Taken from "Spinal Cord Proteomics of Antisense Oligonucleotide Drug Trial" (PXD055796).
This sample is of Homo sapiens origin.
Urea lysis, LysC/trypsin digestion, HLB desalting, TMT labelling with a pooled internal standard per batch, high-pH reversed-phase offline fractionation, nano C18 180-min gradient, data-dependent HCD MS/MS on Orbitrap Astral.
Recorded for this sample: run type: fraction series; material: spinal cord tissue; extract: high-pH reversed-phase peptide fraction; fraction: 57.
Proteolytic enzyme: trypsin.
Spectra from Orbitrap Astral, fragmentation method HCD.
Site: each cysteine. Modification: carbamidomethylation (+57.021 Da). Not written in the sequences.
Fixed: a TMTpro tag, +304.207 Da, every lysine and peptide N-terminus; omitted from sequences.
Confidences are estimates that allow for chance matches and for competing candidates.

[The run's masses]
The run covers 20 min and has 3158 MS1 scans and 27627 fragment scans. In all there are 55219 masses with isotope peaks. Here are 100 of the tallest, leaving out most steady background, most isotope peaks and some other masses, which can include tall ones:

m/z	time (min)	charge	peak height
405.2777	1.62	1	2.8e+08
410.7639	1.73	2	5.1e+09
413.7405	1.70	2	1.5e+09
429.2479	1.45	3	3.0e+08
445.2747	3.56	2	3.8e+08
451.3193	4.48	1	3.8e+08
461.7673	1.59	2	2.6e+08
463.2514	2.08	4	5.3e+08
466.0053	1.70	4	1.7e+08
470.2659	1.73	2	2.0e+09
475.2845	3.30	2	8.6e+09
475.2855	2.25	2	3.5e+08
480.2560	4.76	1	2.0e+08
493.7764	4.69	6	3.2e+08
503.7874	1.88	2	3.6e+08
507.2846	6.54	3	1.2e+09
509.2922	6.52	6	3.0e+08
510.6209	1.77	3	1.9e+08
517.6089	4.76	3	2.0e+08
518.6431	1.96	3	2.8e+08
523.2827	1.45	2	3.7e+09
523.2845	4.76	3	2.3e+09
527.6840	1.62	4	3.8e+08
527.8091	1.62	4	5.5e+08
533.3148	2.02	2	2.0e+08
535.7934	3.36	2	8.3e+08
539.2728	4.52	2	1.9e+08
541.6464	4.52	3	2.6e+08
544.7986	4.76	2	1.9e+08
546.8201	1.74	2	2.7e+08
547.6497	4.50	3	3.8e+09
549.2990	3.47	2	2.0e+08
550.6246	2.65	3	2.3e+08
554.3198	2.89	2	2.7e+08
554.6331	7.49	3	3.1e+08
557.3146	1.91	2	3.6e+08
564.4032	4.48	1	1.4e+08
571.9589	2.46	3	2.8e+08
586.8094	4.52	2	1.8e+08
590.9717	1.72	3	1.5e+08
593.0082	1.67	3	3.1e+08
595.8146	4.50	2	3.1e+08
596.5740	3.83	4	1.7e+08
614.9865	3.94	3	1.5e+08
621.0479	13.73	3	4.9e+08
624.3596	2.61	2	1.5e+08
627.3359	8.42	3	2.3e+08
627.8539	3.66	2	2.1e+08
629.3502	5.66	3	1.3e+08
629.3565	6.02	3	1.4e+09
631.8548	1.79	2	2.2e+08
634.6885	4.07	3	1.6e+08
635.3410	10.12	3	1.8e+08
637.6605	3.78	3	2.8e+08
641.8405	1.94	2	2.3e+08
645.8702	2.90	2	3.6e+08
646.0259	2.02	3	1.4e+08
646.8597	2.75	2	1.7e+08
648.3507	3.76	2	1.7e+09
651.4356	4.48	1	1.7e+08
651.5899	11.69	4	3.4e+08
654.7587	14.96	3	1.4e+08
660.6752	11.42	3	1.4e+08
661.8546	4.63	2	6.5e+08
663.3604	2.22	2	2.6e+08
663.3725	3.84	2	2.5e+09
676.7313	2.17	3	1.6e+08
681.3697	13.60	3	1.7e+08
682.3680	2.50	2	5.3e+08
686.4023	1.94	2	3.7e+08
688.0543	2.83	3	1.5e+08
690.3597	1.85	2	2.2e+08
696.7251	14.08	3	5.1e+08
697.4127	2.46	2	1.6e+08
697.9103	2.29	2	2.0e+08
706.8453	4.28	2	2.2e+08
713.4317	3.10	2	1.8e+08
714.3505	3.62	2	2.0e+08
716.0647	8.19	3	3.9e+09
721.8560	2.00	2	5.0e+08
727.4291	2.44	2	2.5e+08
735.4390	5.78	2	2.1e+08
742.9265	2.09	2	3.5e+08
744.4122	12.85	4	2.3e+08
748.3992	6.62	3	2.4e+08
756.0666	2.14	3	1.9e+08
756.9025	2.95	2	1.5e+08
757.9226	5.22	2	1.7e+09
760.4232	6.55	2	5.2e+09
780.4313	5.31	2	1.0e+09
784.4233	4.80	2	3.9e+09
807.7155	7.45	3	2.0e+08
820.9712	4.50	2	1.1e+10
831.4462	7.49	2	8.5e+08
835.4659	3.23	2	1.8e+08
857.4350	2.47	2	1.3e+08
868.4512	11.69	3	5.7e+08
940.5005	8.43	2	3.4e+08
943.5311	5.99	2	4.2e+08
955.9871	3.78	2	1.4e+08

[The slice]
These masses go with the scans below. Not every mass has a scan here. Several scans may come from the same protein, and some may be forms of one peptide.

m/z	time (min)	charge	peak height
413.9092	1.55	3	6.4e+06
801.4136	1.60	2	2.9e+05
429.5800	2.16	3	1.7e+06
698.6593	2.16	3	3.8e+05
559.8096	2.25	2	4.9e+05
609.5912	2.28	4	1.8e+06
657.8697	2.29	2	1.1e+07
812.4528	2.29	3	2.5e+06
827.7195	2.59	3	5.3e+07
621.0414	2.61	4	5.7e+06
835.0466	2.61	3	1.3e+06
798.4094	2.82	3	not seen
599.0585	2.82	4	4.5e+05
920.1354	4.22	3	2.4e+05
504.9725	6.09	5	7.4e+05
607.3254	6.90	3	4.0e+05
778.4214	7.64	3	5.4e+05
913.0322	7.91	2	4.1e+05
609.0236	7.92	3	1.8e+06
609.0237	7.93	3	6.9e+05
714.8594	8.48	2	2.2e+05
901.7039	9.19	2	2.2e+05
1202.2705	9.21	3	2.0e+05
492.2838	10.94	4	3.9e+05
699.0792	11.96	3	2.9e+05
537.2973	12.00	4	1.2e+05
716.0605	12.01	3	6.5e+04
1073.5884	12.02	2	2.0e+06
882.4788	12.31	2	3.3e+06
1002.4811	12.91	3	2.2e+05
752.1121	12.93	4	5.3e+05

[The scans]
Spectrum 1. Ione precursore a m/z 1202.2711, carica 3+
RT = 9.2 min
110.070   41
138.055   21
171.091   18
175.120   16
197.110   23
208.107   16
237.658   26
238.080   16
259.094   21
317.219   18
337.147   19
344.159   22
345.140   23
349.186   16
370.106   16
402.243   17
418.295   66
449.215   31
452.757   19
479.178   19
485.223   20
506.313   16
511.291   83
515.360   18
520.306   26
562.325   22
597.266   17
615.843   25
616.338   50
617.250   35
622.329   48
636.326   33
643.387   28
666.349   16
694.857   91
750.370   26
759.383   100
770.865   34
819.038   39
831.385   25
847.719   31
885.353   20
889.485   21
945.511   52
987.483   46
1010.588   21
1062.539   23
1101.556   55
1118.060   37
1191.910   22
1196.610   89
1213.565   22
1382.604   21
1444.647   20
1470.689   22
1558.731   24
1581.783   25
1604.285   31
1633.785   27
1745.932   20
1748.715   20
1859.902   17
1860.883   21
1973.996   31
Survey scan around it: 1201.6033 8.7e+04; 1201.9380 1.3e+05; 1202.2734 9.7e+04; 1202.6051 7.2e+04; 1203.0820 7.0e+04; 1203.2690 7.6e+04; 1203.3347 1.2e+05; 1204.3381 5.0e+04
Ions assigned:
175.120	y1 +R
402.243	y4 +GGL
643.387	y6 +LQ
945.511	y10
1633.785	y18
1859.902	y20 +PE
418.295	b1 +L
515.360	b2 +P
520.306	b7 2+
694.857	b10 2+ +GYE
759.383	b11 2+ +E
1558.731	y17-H2O
511.291	b7-H2O 2+
750.370	b11-H2O 2+
345.140	GSAE internal
479.178	GYEE internal
110.070	immonium H
Peptide candidates:
- LPHNATTGYEELLPEGGSAEATDGSGTLQGGLR via the M+2 peak (probable)

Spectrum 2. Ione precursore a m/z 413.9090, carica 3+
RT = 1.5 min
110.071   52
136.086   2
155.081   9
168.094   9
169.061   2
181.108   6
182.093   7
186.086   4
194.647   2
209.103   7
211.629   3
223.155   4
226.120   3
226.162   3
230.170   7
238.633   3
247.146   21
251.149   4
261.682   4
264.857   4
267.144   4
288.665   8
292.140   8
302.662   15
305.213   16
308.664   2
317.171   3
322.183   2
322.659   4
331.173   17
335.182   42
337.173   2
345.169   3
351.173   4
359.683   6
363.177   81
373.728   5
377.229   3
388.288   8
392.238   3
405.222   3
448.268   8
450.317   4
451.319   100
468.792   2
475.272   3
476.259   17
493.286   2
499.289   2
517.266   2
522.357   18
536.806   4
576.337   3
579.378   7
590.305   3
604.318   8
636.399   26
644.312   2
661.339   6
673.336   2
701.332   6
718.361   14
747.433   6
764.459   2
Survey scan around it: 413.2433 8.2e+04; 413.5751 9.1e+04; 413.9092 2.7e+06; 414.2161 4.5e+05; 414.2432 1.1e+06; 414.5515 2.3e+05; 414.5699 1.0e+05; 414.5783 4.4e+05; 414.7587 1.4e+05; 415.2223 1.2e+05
Ions assigned:
451.319	y1 +K
226.162	y1 2+
522.357	y2 +A
261.682	y2 2+
579.378	y3 +G
661.339	b4
718.361	b5 +G
373.728	y5-NH3 2+
226.120	PGA internal
305.213	cleaved tag
Peptide candidates:
- DGSPGAK (possible)

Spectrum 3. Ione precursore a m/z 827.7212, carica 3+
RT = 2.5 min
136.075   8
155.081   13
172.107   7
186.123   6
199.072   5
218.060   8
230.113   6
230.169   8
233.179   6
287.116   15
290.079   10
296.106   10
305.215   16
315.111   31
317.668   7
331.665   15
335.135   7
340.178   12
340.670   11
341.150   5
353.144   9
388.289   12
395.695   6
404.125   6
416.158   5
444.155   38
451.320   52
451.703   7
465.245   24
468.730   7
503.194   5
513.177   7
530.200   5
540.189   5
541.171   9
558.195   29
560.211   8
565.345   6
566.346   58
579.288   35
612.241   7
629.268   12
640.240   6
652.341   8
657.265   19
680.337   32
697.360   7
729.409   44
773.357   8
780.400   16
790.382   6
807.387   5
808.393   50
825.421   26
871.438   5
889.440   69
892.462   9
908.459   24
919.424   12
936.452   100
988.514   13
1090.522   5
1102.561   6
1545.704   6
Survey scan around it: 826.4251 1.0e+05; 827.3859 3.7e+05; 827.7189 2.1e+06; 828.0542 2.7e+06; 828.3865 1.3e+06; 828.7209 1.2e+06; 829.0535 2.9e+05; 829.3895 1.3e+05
Ions assigned:
451.320	y1 +K
566.346	y2 +D
729.409	y3 +Y
889.440	y4 +C
988.514	y5 +V
1102.561	y6 +N
1545.704	y10
773.357	y10 2+
465.245	b1 +C
579.288	b2 +N
680.337	b3 +T
808.393	b4 +Q
936.452	b5 +Q
1090.522	b7 +PG
871.438	y4-H2O
790.382	b4-H2O
919.424	b5-NH3
652.341	a3
780.400	a4
908.459	a5
155.081	PG internal
218.060	GC internal
230.113	TQ internal
290.079	CE internal
315.111	PGC internal
404.125	CEN internal
444.155	PGCE internal
503.194	CENV internal
558.195	PGCEN internal
657.265	PGCENV internal
136.075	immonium Y
305.215	cleaved tag
Peptide candidates:
- CNTQQPGCENVCYDK (confident)

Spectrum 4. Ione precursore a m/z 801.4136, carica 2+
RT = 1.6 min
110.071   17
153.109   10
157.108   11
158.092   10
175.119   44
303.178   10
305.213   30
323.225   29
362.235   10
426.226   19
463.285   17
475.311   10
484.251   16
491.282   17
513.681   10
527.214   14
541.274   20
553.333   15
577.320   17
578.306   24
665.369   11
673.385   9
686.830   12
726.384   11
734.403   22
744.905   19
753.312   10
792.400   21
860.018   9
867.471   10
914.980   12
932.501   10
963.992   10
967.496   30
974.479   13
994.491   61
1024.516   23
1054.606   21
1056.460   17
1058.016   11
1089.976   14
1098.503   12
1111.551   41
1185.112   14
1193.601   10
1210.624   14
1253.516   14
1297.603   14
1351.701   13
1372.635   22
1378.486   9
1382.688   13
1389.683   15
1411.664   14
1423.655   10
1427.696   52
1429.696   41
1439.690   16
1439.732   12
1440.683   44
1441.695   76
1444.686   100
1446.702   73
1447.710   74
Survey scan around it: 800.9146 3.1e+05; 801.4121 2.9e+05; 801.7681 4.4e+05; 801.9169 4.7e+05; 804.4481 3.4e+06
Ions assigned:
175.119	y1 +R
303.178	y3 +GA
726.384	y8
967.496	y11 +PSG
484.251	y11 2+
1024.516	y12 +G
1111.551	y13 +S
362.235	b1 +G
491.282	b2 +E
578.306	b3 +S
1427.696	b14
157.108	y1-H2O
158.092	y1-NH3
541.274	y6-NH3
463.285	a2
792.400	prec-H2O 2+
305.213	cleaved tag
Peptide candidates:
- GESGPSGPAGPTGAR (confident)

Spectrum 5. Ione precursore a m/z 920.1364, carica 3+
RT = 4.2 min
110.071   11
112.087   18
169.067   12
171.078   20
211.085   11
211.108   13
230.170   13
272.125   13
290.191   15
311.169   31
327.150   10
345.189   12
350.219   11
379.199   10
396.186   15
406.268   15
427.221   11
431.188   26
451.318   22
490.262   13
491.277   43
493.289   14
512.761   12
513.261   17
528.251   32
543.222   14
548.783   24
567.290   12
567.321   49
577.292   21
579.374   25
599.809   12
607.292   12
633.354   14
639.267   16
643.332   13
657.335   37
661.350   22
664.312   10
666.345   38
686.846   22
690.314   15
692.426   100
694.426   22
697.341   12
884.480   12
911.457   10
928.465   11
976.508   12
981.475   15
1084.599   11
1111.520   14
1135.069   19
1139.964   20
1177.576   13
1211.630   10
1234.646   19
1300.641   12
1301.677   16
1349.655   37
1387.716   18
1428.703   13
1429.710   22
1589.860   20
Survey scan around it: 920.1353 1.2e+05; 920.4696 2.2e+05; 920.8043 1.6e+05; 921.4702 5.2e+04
Ions assigned:
451.318	y1 +K
579.374	y3 +GA
290.191	y3 2+
692.426	y4 +P(+15.99)
1387.716	y12
491.277	b2 +GE
661.350	b4 +P(+15.99)G
928.465	b7 +PP(+15.99)G
1300.641	b11
1428.703	b13 +AG
657.335	y11-NH3 2+
643.332	b4-H2O
633.354	a4
396.186	P(+15.99)GPAG internal
1429.710	b13 isotope
Peptide candidates:
- GEP(+15.99)GPP(+15.99)GPAGFAGPP(+15.99)GADGQP(+15.99)GAK (unlikely)

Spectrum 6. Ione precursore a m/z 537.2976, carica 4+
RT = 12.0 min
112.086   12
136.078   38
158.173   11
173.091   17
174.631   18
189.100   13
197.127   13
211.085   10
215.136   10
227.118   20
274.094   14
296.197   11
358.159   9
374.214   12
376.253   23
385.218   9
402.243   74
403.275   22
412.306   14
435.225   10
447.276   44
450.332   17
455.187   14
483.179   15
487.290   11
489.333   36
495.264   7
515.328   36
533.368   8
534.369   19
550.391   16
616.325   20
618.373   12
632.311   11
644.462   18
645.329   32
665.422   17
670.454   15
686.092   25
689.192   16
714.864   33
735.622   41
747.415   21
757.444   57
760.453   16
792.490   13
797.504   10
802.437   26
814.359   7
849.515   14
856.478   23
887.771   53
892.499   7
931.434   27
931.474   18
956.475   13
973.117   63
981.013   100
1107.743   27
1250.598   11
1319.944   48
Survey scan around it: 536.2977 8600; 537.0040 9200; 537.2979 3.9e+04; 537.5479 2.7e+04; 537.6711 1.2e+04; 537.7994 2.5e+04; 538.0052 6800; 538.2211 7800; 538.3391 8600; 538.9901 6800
Ions assigned:
402.243	y4
515.328	y5 +L
802.437	y8 +SAE
376.253	b1 +A
489.333	b2 +L
618.373	b3 +E
747.415	b4 +E
385.218	y4-NH3
112.086	immonium R-NH3
Peptide candidates:
- ALEEQNELLSAELGGLR (probable)

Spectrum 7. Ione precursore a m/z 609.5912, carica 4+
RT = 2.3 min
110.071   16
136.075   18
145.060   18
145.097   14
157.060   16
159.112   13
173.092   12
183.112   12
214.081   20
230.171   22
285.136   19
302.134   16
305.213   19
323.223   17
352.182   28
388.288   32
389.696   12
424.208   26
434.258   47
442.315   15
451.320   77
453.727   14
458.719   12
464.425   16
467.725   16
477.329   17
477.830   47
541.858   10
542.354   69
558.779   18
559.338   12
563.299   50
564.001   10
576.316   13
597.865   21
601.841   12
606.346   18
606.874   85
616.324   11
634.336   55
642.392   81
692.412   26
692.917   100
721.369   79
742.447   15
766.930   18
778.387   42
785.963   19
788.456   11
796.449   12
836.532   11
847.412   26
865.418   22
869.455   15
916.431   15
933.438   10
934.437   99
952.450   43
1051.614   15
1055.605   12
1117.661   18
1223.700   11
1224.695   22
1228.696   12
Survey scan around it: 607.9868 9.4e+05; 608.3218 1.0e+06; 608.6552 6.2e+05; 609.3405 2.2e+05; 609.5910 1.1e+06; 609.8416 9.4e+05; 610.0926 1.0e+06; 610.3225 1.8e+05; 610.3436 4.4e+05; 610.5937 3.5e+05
Ions assigned:
451.320	y1 +K
442.315	y2 2+ +K
477.830	y3 2+ +A
542.354	y4 2+ +E
606.874	y5 2+ +E
642.392	y6 2+ +A
692.917	y7 2+ +T
742.447	y8 2+ +V
785.963	y9 2+ +S
434.258	b1 +E
563.299	b2 +E
634.336	b3 +A
721.369	b4 +S
778.387	b5 +G
865.418	b6 +S
952.450	b7 +S
597.865	y5-H2O 2+
616.324	b3-H2O
847.412	b6-H2O
934.437	b7-H2O
606.346	a3
145.060	SG internal
145.097	TA-CO internal
173.092	TA internal
302.134	TAE internal
305.213	cleaved tag
Peptide candidates:
- EEASGSSVTAEEAKK (confident)

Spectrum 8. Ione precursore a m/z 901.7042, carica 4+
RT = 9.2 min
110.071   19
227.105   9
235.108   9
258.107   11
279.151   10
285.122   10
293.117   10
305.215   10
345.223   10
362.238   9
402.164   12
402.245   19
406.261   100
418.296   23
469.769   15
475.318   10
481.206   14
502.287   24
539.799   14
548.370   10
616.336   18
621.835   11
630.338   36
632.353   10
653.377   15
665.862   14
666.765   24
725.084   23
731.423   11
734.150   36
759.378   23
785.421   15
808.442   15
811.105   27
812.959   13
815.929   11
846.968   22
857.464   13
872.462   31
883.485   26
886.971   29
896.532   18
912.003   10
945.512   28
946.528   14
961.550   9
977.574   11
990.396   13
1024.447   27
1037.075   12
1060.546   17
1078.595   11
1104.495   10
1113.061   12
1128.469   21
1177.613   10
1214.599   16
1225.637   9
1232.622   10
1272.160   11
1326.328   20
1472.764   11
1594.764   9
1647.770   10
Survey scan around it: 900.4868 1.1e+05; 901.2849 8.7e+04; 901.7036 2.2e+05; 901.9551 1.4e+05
Ions assigned:
345.223	y3 +GLR
402.245	y4 +G
945.512	y10
1060.546	y11 +D
1232.622	y13 +AT
418.296	b1 +L
469.769	b6 2+
630.338	b9 2+ +TGY
759.378	b11 2+ +EE
815.929	b12 2+ +L
872.462	b13 2+ +L
1214.599	y13-H2O
1078.595	b8-H2O
539.799	b8-H2O 2+
1113.061	b19-NH3 2+
110.071	immonium H
305.215	cleaved tag
Peptide candidates:
- LPHNATTGYEELLPEGGSAEATDGSGTLQGGLR via the M+1 peak (probable)

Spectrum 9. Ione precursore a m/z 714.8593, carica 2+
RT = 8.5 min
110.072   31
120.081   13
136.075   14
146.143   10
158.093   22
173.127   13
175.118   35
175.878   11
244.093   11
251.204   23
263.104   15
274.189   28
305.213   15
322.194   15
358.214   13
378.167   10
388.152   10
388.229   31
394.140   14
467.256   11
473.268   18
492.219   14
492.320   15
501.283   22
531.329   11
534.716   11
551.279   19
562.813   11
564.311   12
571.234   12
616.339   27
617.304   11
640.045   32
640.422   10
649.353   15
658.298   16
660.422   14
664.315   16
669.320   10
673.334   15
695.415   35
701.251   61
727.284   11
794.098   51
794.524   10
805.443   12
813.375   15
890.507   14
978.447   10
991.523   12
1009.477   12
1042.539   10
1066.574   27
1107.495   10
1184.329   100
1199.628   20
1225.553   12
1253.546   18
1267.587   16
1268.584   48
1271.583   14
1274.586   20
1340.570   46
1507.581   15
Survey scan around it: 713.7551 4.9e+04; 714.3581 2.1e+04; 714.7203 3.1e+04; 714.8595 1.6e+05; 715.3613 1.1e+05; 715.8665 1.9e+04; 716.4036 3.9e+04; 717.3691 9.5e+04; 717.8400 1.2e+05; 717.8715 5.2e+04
Ions assigned:
175.118	y1 +R
274.189	y2 +V
388.229	y3 +N
616.339	y5 +LD
1009.477	y8 +MFD
551.279	b2 +DM
813.375	b4 +FD
158.093	y1-NH3
120.081	immonium F
305.213	cleaved tag
Peptide candidates:
- DMFDLDNVR (confident)

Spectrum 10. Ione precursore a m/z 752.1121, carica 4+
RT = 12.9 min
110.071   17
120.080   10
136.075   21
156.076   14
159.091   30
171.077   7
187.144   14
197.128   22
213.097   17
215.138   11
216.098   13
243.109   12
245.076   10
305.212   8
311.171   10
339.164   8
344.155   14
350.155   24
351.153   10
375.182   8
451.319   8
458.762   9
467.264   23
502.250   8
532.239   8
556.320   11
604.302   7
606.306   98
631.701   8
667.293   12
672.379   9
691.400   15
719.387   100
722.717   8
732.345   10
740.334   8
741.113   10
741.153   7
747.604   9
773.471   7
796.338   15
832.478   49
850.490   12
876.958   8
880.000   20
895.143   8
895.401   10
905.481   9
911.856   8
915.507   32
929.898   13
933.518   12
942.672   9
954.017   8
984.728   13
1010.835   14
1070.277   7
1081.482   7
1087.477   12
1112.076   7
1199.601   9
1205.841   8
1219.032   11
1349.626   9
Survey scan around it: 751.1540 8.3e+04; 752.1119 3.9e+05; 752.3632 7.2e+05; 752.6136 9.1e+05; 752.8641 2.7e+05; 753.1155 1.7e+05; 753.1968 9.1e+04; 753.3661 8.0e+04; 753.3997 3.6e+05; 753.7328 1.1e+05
Ions assigned:
156.076	y1 +H
213.097	y2 +G
350.155	y3 +H
667.293	y6 +GM(+15.99)L
796.338	y7 +E
929.898	y15 2+
1087.477	y18 2+ +TLT
606.306	b3 +EGD
719.387	b4 +I
832.478	b5 +I
933.518	b6 +T
732.345	y7-CH4SO
895.401	y8-CH4SO
1081.482	y9-CH4SO
915.507	b6-H2O
747.604	prec-H2O 4+
187.144	IT-CO internal
197.128	IT-H2O internal
215.138	IT internal
216.098	TN internal
243.109	NQ internal
245.076	DE internal
344.155	TNQ internal
110.071	immonium H
136.075	immonium Y
159.091	immonium W
305.212	cleaved tag
Peptide candidates:
- EGDIITLTNQIDENWYEGM(+15.99)LHGH (probable)

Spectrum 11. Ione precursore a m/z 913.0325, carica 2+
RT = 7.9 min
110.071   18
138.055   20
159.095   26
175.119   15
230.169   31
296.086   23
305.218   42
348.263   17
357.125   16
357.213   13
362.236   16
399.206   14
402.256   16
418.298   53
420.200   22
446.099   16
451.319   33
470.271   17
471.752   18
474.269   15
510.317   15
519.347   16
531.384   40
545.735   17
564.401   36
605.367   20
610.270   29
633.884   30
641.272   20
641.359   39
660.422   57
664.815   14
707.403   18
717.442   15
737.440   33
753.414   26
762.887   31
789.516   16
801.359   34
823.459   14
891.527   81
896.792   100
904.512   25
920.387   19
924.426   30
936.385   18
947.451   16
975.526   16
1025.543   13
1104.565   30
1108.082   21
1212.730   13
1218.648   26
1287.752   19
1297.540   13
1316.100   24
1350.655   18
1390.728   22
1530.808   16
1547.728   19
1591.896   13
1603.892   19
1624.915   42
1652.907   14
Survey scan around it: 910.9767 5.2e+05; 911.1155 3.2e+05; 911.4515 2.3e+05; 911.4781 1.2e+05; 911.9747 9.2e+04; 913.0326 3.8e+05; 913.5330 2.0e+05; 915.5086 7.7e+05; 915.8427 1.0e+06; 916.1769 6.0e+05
Ions assigned:
451.319	y1 +K
564.401	y2 +L
418.298	b1 +L
531.384	b2 +L
660.422	b3 +E
717.442	b4 +G
975.526	b6 +EE
1104.565	b7 +E
Peptide candidates:
- LLEGEEERLK via the M+1 peak (probable)

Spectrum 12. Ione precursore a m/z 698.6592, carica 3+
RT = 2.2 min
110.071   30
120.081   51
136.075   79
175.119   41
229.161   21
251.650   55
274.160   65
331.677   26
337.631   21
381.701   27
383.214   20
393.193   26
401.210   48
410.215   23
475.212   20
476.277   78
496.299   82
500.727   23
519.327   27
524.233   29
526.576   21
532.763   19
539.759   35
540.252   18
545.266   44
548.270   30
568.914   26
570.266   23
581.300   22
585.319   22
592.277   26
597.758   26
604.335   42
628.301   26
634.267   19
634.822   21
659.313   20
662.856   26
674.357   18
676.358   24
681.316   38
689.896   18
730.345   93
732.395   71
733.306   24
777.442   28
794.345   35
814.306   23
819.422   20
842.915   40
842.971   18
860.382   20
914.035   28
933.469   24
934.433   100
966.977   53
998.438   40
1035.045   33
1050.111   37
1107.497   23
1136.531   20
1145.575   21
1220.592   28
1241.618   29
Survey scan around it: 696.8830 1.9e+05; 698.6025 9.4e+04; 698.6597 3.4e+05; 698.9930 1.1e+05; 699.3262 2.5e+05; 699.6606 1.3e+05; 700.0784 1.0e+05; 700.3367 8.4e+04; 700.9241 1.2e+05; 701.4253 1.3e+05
Ions assigned:
175.119	y1 +R
794.345	y7
998.438	y9 +GF
476.277	b2 +GN
604.335	b4 +AG
732.395	b5 +Q
819.422	b6 +S
933.469	b7 +N
545.266	y5-CH4SO
659.313	y6-CH4SO
730.345	y7-CH4SO
934.433	y9-CH4SO
1136.531	b9-NH3
120.081	immonium F
136.075	immonium Y
Peptide candidates:
- GNAGQSNYGFANSAM(+15.99)ER (confident)

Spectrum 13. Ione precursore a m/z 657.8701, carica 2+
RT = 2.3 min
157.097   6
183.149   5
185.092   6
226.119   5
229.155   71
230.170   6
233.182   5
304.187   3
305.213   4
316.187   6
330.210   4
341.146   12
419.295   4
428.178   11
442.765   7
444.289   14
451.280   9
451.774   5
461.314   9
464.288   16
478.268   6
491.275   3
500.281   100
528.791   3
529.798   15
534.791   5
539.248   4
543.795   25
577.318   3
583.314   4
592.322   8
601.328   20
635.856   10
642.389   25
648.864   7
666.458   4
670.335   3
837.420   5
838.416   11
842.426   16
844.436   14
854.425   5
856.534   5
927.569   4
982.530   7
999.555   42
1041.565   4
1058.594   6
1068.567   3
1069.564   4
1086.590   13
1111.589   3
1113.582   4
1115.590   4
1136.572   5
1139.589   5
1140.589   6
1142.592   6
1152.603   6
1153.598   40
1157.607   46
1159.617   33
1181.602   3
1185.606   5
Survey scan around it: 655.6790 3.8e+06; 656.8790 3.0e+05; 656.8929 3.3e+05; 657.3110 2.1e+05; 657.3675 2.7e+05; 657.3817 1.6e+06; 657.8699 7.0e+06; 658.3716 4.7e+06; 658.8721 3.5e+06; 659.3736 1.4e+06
Ions assigned:
229.155	y2 +PI
316.187	y3 +S
854.425	y8
461.314	b1 +R
442.765	b5 2+
999.555	b6 +D
500.281	b6 2+
1086.590	b7 +S
543.795	b7 2+
592.322	b8 2+ +P
642.389	b3-NH3
982.530	b6-NH3
491.275	b6-H2O 2+
1068.567	b7-H2O
1069.564	b7-NH3
534.791	b7-H2O 2+
583.314	b8-H2O 2+
1058.594	a7
648.864	prec-H2O 2+
157.097	SP-CO internal
185.092	SP internal
226.119	PQ internal
341.146	PQD internal
428.178	PQDS internal
539.248	PTPQD internal
305.213	cleaved tag
Peptide candidates:
- RPTPQDSPI (probable)

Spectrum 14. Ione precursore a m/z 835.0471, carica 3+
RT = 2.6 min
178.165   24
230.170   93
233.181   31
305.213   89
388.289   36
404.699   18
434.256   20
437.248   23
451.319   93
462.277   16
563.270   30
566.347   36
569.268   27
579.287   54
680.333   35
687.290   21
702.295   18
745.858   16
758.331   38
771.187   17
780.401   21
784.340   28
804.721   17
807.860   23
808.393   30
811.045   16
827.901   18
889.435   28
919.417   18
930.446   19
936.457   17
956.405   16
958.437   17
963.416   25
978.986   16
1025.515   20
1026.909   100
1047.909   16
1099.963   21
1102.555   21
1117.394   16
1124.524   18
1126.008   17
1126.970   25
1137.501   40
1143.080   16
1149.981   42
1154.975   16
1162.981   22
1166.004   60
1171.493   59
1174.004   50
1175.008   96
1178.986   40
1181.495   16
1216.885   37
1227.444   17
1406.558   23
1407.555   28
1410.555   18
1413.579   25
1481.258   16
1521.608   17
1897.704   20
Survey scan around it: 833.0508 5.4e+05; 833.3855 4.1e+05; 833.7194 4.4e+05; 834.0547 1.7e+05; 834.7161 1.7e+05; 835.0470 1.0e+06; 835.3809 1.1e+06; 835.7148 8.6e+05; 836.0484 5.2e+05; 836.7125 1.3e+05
Compared with scan 3, the neutral mass is about 21.98 Da heavier. The peaks in common include that scan's b2, b3, b4, b5, y1, y2, y4 and y6. Shifted by that mass, divided by the ion's charge: that scan's y10 2+ to 784.340.
Ions assigned:
451.319	y1 +K
566.347	y2 +D
889.435	y4 +CY
1102.555	y6 +NV
784.340	y10 2+
579.287	b2 +CN
680.333	b3 +T
808.393	b4 +Q
936.457	b5 +Q
919.417	b5-NH3
437.248	a1
780.401	a4
305.213	cleaved tag
Peptide candidates:
- CNTQQPGCENVCYDK and a sodium ion in place of a proton (+21.982 Da), position not fixed by the fragments (probable)

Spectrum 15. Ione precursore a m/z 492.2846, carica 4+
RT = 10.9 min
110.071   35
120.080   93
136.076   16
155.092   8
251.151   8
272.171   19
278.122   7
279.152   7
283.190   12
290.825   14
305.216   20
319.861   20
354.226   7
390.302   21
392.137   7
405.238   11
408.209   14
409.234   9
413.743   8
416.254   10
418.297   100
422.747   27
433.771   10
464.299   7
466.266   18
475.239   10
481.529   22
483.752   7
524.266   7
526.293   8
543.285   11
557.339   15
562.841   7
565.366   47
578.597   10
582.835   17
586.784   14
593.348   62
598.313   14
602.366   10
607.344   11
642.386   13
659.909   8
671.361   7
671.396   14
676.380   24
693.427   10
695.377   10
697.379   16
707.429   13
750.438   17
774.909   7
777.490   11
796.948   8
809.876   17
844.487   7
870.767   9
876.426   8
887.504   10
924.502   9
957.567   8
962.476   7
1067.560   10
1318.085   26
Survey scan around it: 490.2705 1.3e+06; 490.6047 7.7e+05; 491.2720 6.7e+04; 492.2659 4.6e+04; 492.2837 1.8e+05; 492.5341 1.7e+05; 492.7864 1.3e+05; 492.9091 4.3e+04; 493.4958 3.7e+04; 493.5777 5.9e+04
Ions assigned:
272.171	y2 +PR
409.234	y3 +H
593.348	y5 +AL
750.438	y6 +R(+0.98)
887.504	y7 +H
557.339	y9 2+ +LL
774.909	y12 2+ +FQC
418.297	b1 +L
565.366	b2 +F
693.427	b3 +Q
390.302	a1
251.151	LH internal
524.266	CLLH internal
110.071	immonium H
120.080	immonium F
305.216	cleaved tag
Peptide candidates:
- LFQCLLHR(+0.98)ALHPR (probable)

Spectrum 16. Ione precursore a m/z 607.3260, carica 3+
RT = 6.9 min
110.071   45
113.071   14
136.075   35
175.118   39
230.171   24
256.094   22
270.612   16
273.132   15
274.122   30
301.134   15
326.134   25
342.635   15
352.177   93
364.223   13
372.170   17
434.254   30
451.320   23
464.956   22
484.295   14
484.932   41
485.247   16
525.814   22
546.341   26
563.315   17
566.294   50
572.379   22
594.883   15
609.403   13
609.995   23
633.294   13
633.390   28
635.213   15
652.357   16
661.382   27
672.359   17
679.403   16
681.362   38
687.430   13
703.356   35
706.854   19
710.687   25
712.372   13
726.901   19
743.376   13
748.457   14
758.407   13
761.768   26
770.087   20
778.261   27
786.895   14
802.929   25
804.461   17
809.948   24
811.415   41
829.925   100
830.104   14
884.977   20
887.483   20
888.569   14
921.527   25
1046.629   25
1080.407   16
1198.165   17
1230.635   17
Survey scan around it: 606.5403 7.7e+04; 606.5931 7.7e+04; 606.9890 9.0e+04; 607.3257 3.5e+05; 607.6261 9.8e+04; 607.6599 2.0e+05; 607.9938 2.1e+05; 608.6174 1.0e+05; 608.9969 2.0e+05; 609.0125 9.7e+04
Ions assigned:
175.118	y1 +R
566.294	y4 +YID
703.356	y5 +H
352.177	y5 2+
887.483	y7 +LA
434.254	b1 +E
485.247	LAHY internal
110.071	immonium H
136.075	immonium Y
Peptide candidates:
- ELN(+0.98)DRLAHYIDR (likely)
- ELNDRLAHYIDR via the M+1 peak (unlikely)

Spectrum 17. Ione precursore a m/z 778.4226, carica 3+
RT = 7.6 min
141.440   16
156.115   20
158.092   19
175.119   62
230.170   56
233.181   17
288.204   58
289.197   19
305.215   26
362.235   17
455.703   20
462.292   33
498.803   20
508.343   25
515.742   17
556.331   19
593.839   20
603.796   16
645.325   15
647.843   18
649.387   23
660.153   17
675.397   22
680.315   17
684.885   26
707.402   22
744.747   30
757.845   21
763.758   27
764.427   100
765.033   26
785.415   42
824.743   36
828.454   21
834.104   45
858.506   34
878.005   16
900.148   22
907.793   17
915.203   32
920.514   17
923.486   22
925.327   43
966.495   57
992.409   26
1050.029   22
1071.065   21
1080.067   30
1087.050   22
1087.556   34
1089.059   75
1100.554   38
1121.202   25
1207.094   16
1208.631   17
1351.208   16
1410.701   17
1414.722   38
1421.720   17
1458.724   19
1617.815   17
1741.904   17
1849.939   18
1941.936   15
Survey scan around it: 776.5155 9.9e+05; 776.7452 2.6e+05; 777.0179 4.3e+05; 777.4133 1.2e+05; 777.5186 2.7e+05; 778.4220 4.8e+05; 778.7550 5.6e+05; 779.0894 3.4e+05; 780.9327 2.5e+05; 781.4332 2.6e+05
Ions assigned:
175.119	y1 +R
288.204	y2 +L
764.427	y6
966.495	y8 +SD
362.235	b1 +G
462.292	b3 2+ +KE
785.415	b9 2+
923.486	b11 2+ +LY
1080.067	b14 2+ +AEL
158.092	y1-NH3
1071.065	b14-H2O 2+
305.215	cleaved tag
Peptide candidates:
- GKEESLDSDLYAELR (confident)

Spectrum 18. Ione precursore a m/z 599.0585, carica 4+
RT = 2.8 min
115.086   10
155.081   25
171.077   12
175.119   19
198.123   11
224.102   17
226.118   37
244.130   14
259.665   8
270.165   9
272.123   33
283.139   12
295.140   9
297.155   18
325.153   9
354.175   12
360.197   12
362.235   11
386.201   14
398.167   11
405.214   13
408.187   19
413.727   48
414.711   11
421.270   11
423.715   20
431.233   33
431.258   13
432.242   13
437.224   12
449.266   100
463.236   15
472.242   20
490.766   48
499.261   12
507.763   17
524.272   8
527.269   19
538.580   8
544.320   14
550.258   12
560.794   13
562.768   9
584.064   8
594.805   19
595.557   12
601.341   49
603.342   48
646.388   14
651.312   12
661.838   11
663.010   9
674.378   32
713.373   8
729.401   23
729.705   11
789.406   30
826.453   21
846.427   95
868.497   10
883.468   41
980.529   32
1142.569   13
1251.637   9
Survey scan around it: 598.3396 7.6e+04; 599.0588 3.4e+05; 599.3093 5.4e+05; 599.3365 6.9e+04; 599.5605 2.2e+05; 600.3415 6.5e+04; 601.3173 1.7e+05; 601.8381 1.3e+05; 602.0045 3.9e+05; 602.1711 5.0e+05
Ions assigned:
175.119	y1 +R
360.197	y3 +GQ
431.233	y4 +A
544.320	y5 +I
601.341	y6 +G
729.401	y7 +Q
826.453	y8 +P
413.727	y8 2+
883.468	y9 +G
980.529	y10 +P
490.766	y10 2+
1251.637	y13 +P(+15.99)GT
661.838	y14 2+ +A
362.235	b1 +G
449.266	b2 +S
603.342	b4 +PG
674.378	b5 +A
789.406	b6 +D
846.427	b7 +G
1142.569	b11
405.214	y8-NH3 2+
560.794	y12-H2O 2+
431.258	b2-H2O
421.270	a2
594.805	prec-NH3 4+
155.081	PG internal
171.077	P(+15.99)G internal
198.123	PQ-CO internal
226.118	PQ internal
272.123	P(+15.99)GT internal
283.139	GPQ internal
297.155	PAGA internal
398.167	PGADG internal
Peptide candidates:
- GSPGADGPAGAP(+15.99)GTPGPQGIAGQR (likely)

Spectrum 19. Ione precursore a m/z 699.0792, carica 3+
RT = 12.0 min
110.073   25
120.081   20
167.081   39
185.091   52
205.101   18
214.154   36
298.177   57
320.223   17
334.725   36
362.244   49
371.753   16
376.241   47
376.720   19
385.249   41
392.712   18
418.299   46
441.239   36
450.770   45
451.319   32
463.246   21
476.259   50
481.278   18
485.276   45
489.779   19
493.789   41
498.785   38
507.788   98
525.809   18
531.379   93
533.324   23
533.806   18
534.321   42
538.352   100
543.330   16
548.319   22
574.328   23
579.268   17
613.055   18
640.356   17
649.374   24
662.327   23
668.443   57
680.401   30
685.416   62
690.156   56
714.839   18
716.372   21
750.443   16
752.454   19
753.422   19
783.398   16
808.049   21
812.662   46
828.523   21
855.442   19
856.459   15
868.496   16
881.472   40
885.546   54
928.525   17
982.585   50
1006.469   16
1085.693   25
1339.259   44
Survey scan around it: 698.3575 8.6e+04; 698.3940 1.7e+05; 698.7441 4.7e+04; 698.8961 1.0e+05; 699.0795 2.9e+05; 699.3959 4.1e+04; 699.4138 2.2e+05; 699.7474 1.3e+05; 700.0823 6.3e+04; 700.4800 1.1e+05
Ions assigned:
451.319	y1 +K
538.352	y2 +S
685.416	y3 +F
885.546	y5 +SL
982.585	y6 +P
418.299	b1 +L
531.379	b2 +L
668.443	b3 +H
334.725	b3 2+
385.249	b4 2+ +T
450.770	b5 2+ +M
507.788	b6 2+ +N
649.374	b9 2+ +VPS
376.241	b4-H2O 2+
498.785	b6-H2O 2+
548.319	b7-H2O 2+
640.356	b9-H2O 2+
167.081	PS-H2O internal
185.091	PS internal
298.177	PSL internal
110.073	immonium H
120.081	immonium F
Peptide candidates:
- LLHTMNVPSLFSK (confident)

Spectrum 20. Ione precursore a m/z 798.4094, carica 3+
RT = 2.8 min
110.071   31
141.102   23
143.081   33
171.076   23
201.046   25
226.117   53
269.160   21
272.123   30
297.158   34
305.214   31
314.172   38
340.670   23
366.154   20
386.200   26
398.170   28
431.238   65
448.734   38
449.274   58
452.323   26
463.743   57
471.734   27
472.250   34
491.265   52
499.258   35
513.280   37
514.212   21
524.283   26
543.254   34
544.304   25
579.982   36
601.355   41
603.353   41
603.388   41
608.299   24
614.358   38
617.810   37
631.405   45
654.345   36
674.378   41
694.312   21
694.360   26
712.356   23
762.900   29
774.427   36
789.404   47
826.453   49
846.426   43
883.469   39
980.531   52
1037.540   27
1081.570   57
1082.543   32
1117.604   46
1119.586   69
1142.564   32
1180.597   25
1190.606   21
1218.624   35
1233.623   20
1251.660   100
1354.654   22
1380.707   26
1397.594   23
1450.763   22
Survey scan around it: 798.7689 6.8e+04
Ions assigned:
431.238	y4
826.453	y8
883.469	y9 +G
980.531	y10 +P
1081.570	y11 +T
1251.660	y13 +P(+15.99)G
1450.763	y16 +AGA
449.274	b2 +GS
603.353	b4 +PG
674.378	b5 +A
789.404	b6 +D
846.426	b7 +G
1142.564	b11
1233.623	y13-H2O
617.810	y13-NH3 2+
226.117	PGA internal
272.123	P(+15.99)GT internal
297.158	PAGA internal
398.170	PGADG internal
524.283	PQGIAG internal
305.214	cleaved tag
Peptide candidates:
- GSPGADGPAGAP(+15.99)GTPGPQGIAGQR (likely)

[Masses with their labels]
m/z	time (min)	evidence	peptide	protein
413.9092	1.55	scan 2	DGSPGAK (uncertain)	COL1A1, if the peptide is right
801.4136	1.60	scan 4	GESGPSGPAGPTGAR	COL1A1
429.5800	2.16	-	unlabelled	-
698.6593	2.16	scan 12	GNAGQSNYGFANSAM(+15.99)ER	FASN
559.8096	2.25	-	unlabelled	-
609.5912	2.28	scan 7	EEASGSSVTAEEAKK	XRCC5
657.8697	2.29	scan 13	RPTPQDSPI	FASN
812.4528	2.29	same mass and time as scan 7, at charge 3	EEASGSSVTAEEAKK	XRCC5
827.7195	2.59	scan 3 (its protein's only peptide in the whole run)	CNTQQPGCENVCYDK	GJA1 (rests on one peptide)
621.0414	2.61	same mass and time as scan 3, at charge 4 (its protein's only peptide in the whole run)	CNTQQPGCENVCYDK	GJA1 (rests on one peptide)
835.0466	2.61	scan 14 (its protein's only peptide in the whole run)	CNTQQPGCENVCYDK with a sodium ion in place of a proton (+21.982 Da) (unlocalised)	GJA1 (rests on one peptide)
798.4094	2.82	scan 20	GSPGADGPAGAP(+15.99)GTPGPQGIAGQR (uncertain)	COL1A1, if the peptide is right
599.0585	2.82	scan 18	GSPGADGPAGAP(+15.99)GTPGPQGIAGQR (uncertain)	COL1A1, if the peptide is right
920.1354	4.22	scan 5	GEP(+15.99)GPP(+15.99)GPAGFAGPP(+15.99)GADGQP(+15.99)GAK (only a guess)	COL1A1, if the peptide is right
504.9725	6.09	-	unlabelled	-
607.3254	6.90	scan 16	ELN(+0.98)DRLAHYIDR (uncertain)	LMNB2
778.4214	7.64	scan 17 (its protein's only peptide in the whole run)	GKEESLDSDLYAELR	PPBP (rests on one peptide)
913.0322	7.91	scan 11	LLEGEEERLK via the M+1 peak	LMNB2 (or a close relative)
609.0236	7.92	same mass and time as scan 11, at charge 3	LLEGEEERLK via the M+1 peak	LMNB2 (or a close relative)
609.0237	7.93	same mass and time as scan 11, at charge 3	LLEGEEERLK via the M+1 peak	LMNB2 (or a close relative)
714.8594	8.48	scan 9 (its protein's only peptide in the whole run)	DMFDLDNVR	MIGA2 (rests on one peptide)
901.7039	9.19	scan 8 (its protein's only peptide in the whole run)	LPHNATTGYEELLPEGGSAEATDGSGTLQGGLR via the M+1 peak	BSN (rests on one peptide)
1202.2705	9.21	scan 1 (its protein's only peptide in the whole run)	LPHNATTGYEELLPEGGSAEATDGSGTLQGGLR via the M+2 peak	BSN (rests on one peptide)
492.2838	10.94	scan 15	LFQCLLHR(+0.98)ALHPR	XRCC5
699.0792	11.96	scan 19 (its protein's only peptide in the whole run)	LLHTMNVPSLFSK	BLOC1S4 (rests on one peptide)
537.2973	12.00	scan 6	ALEEQNELLSAELGGLR	NES
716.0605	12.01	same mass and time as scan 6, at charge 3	ALEEQNELLSAELGGLR	NES
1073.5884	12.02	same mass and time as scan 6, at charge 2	ALEEQNELLSAELGGLR	NES
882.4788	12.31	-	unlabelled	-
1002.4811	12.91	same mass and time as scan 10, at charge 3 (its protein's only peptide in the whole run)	EGDIITLTNQIDENWYEGM(+15.99)LHGH	SH3GL2 (rests on one peptide)
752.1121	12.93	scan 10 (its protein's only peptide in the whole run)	EGDIITLTNQIDENWYEGM(+15.99)LHGH	SH3GL2 (rests on one peptide)

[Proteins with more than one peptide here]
- Scans 7 and 15: 2 peptides of X-ray repair cross-complementing protein 5 (XRCC5, P13010). These scans cover residues 490-502 and 689-703 of its 732 residues.
- Scans 11 and 16: 2 peptides of Lamin-B2 (LMNB2, Q03252). These scans cover residues 52-63 and 394-403 of its 620 residues. 1 of the peptides could also come from a close relative.
- Scans 12 and 13: 2 peptides of Fatty acid synthase (FASN, P49327). These scans cover residues 1405-1413 and 2027-2043 of its 2511 residues.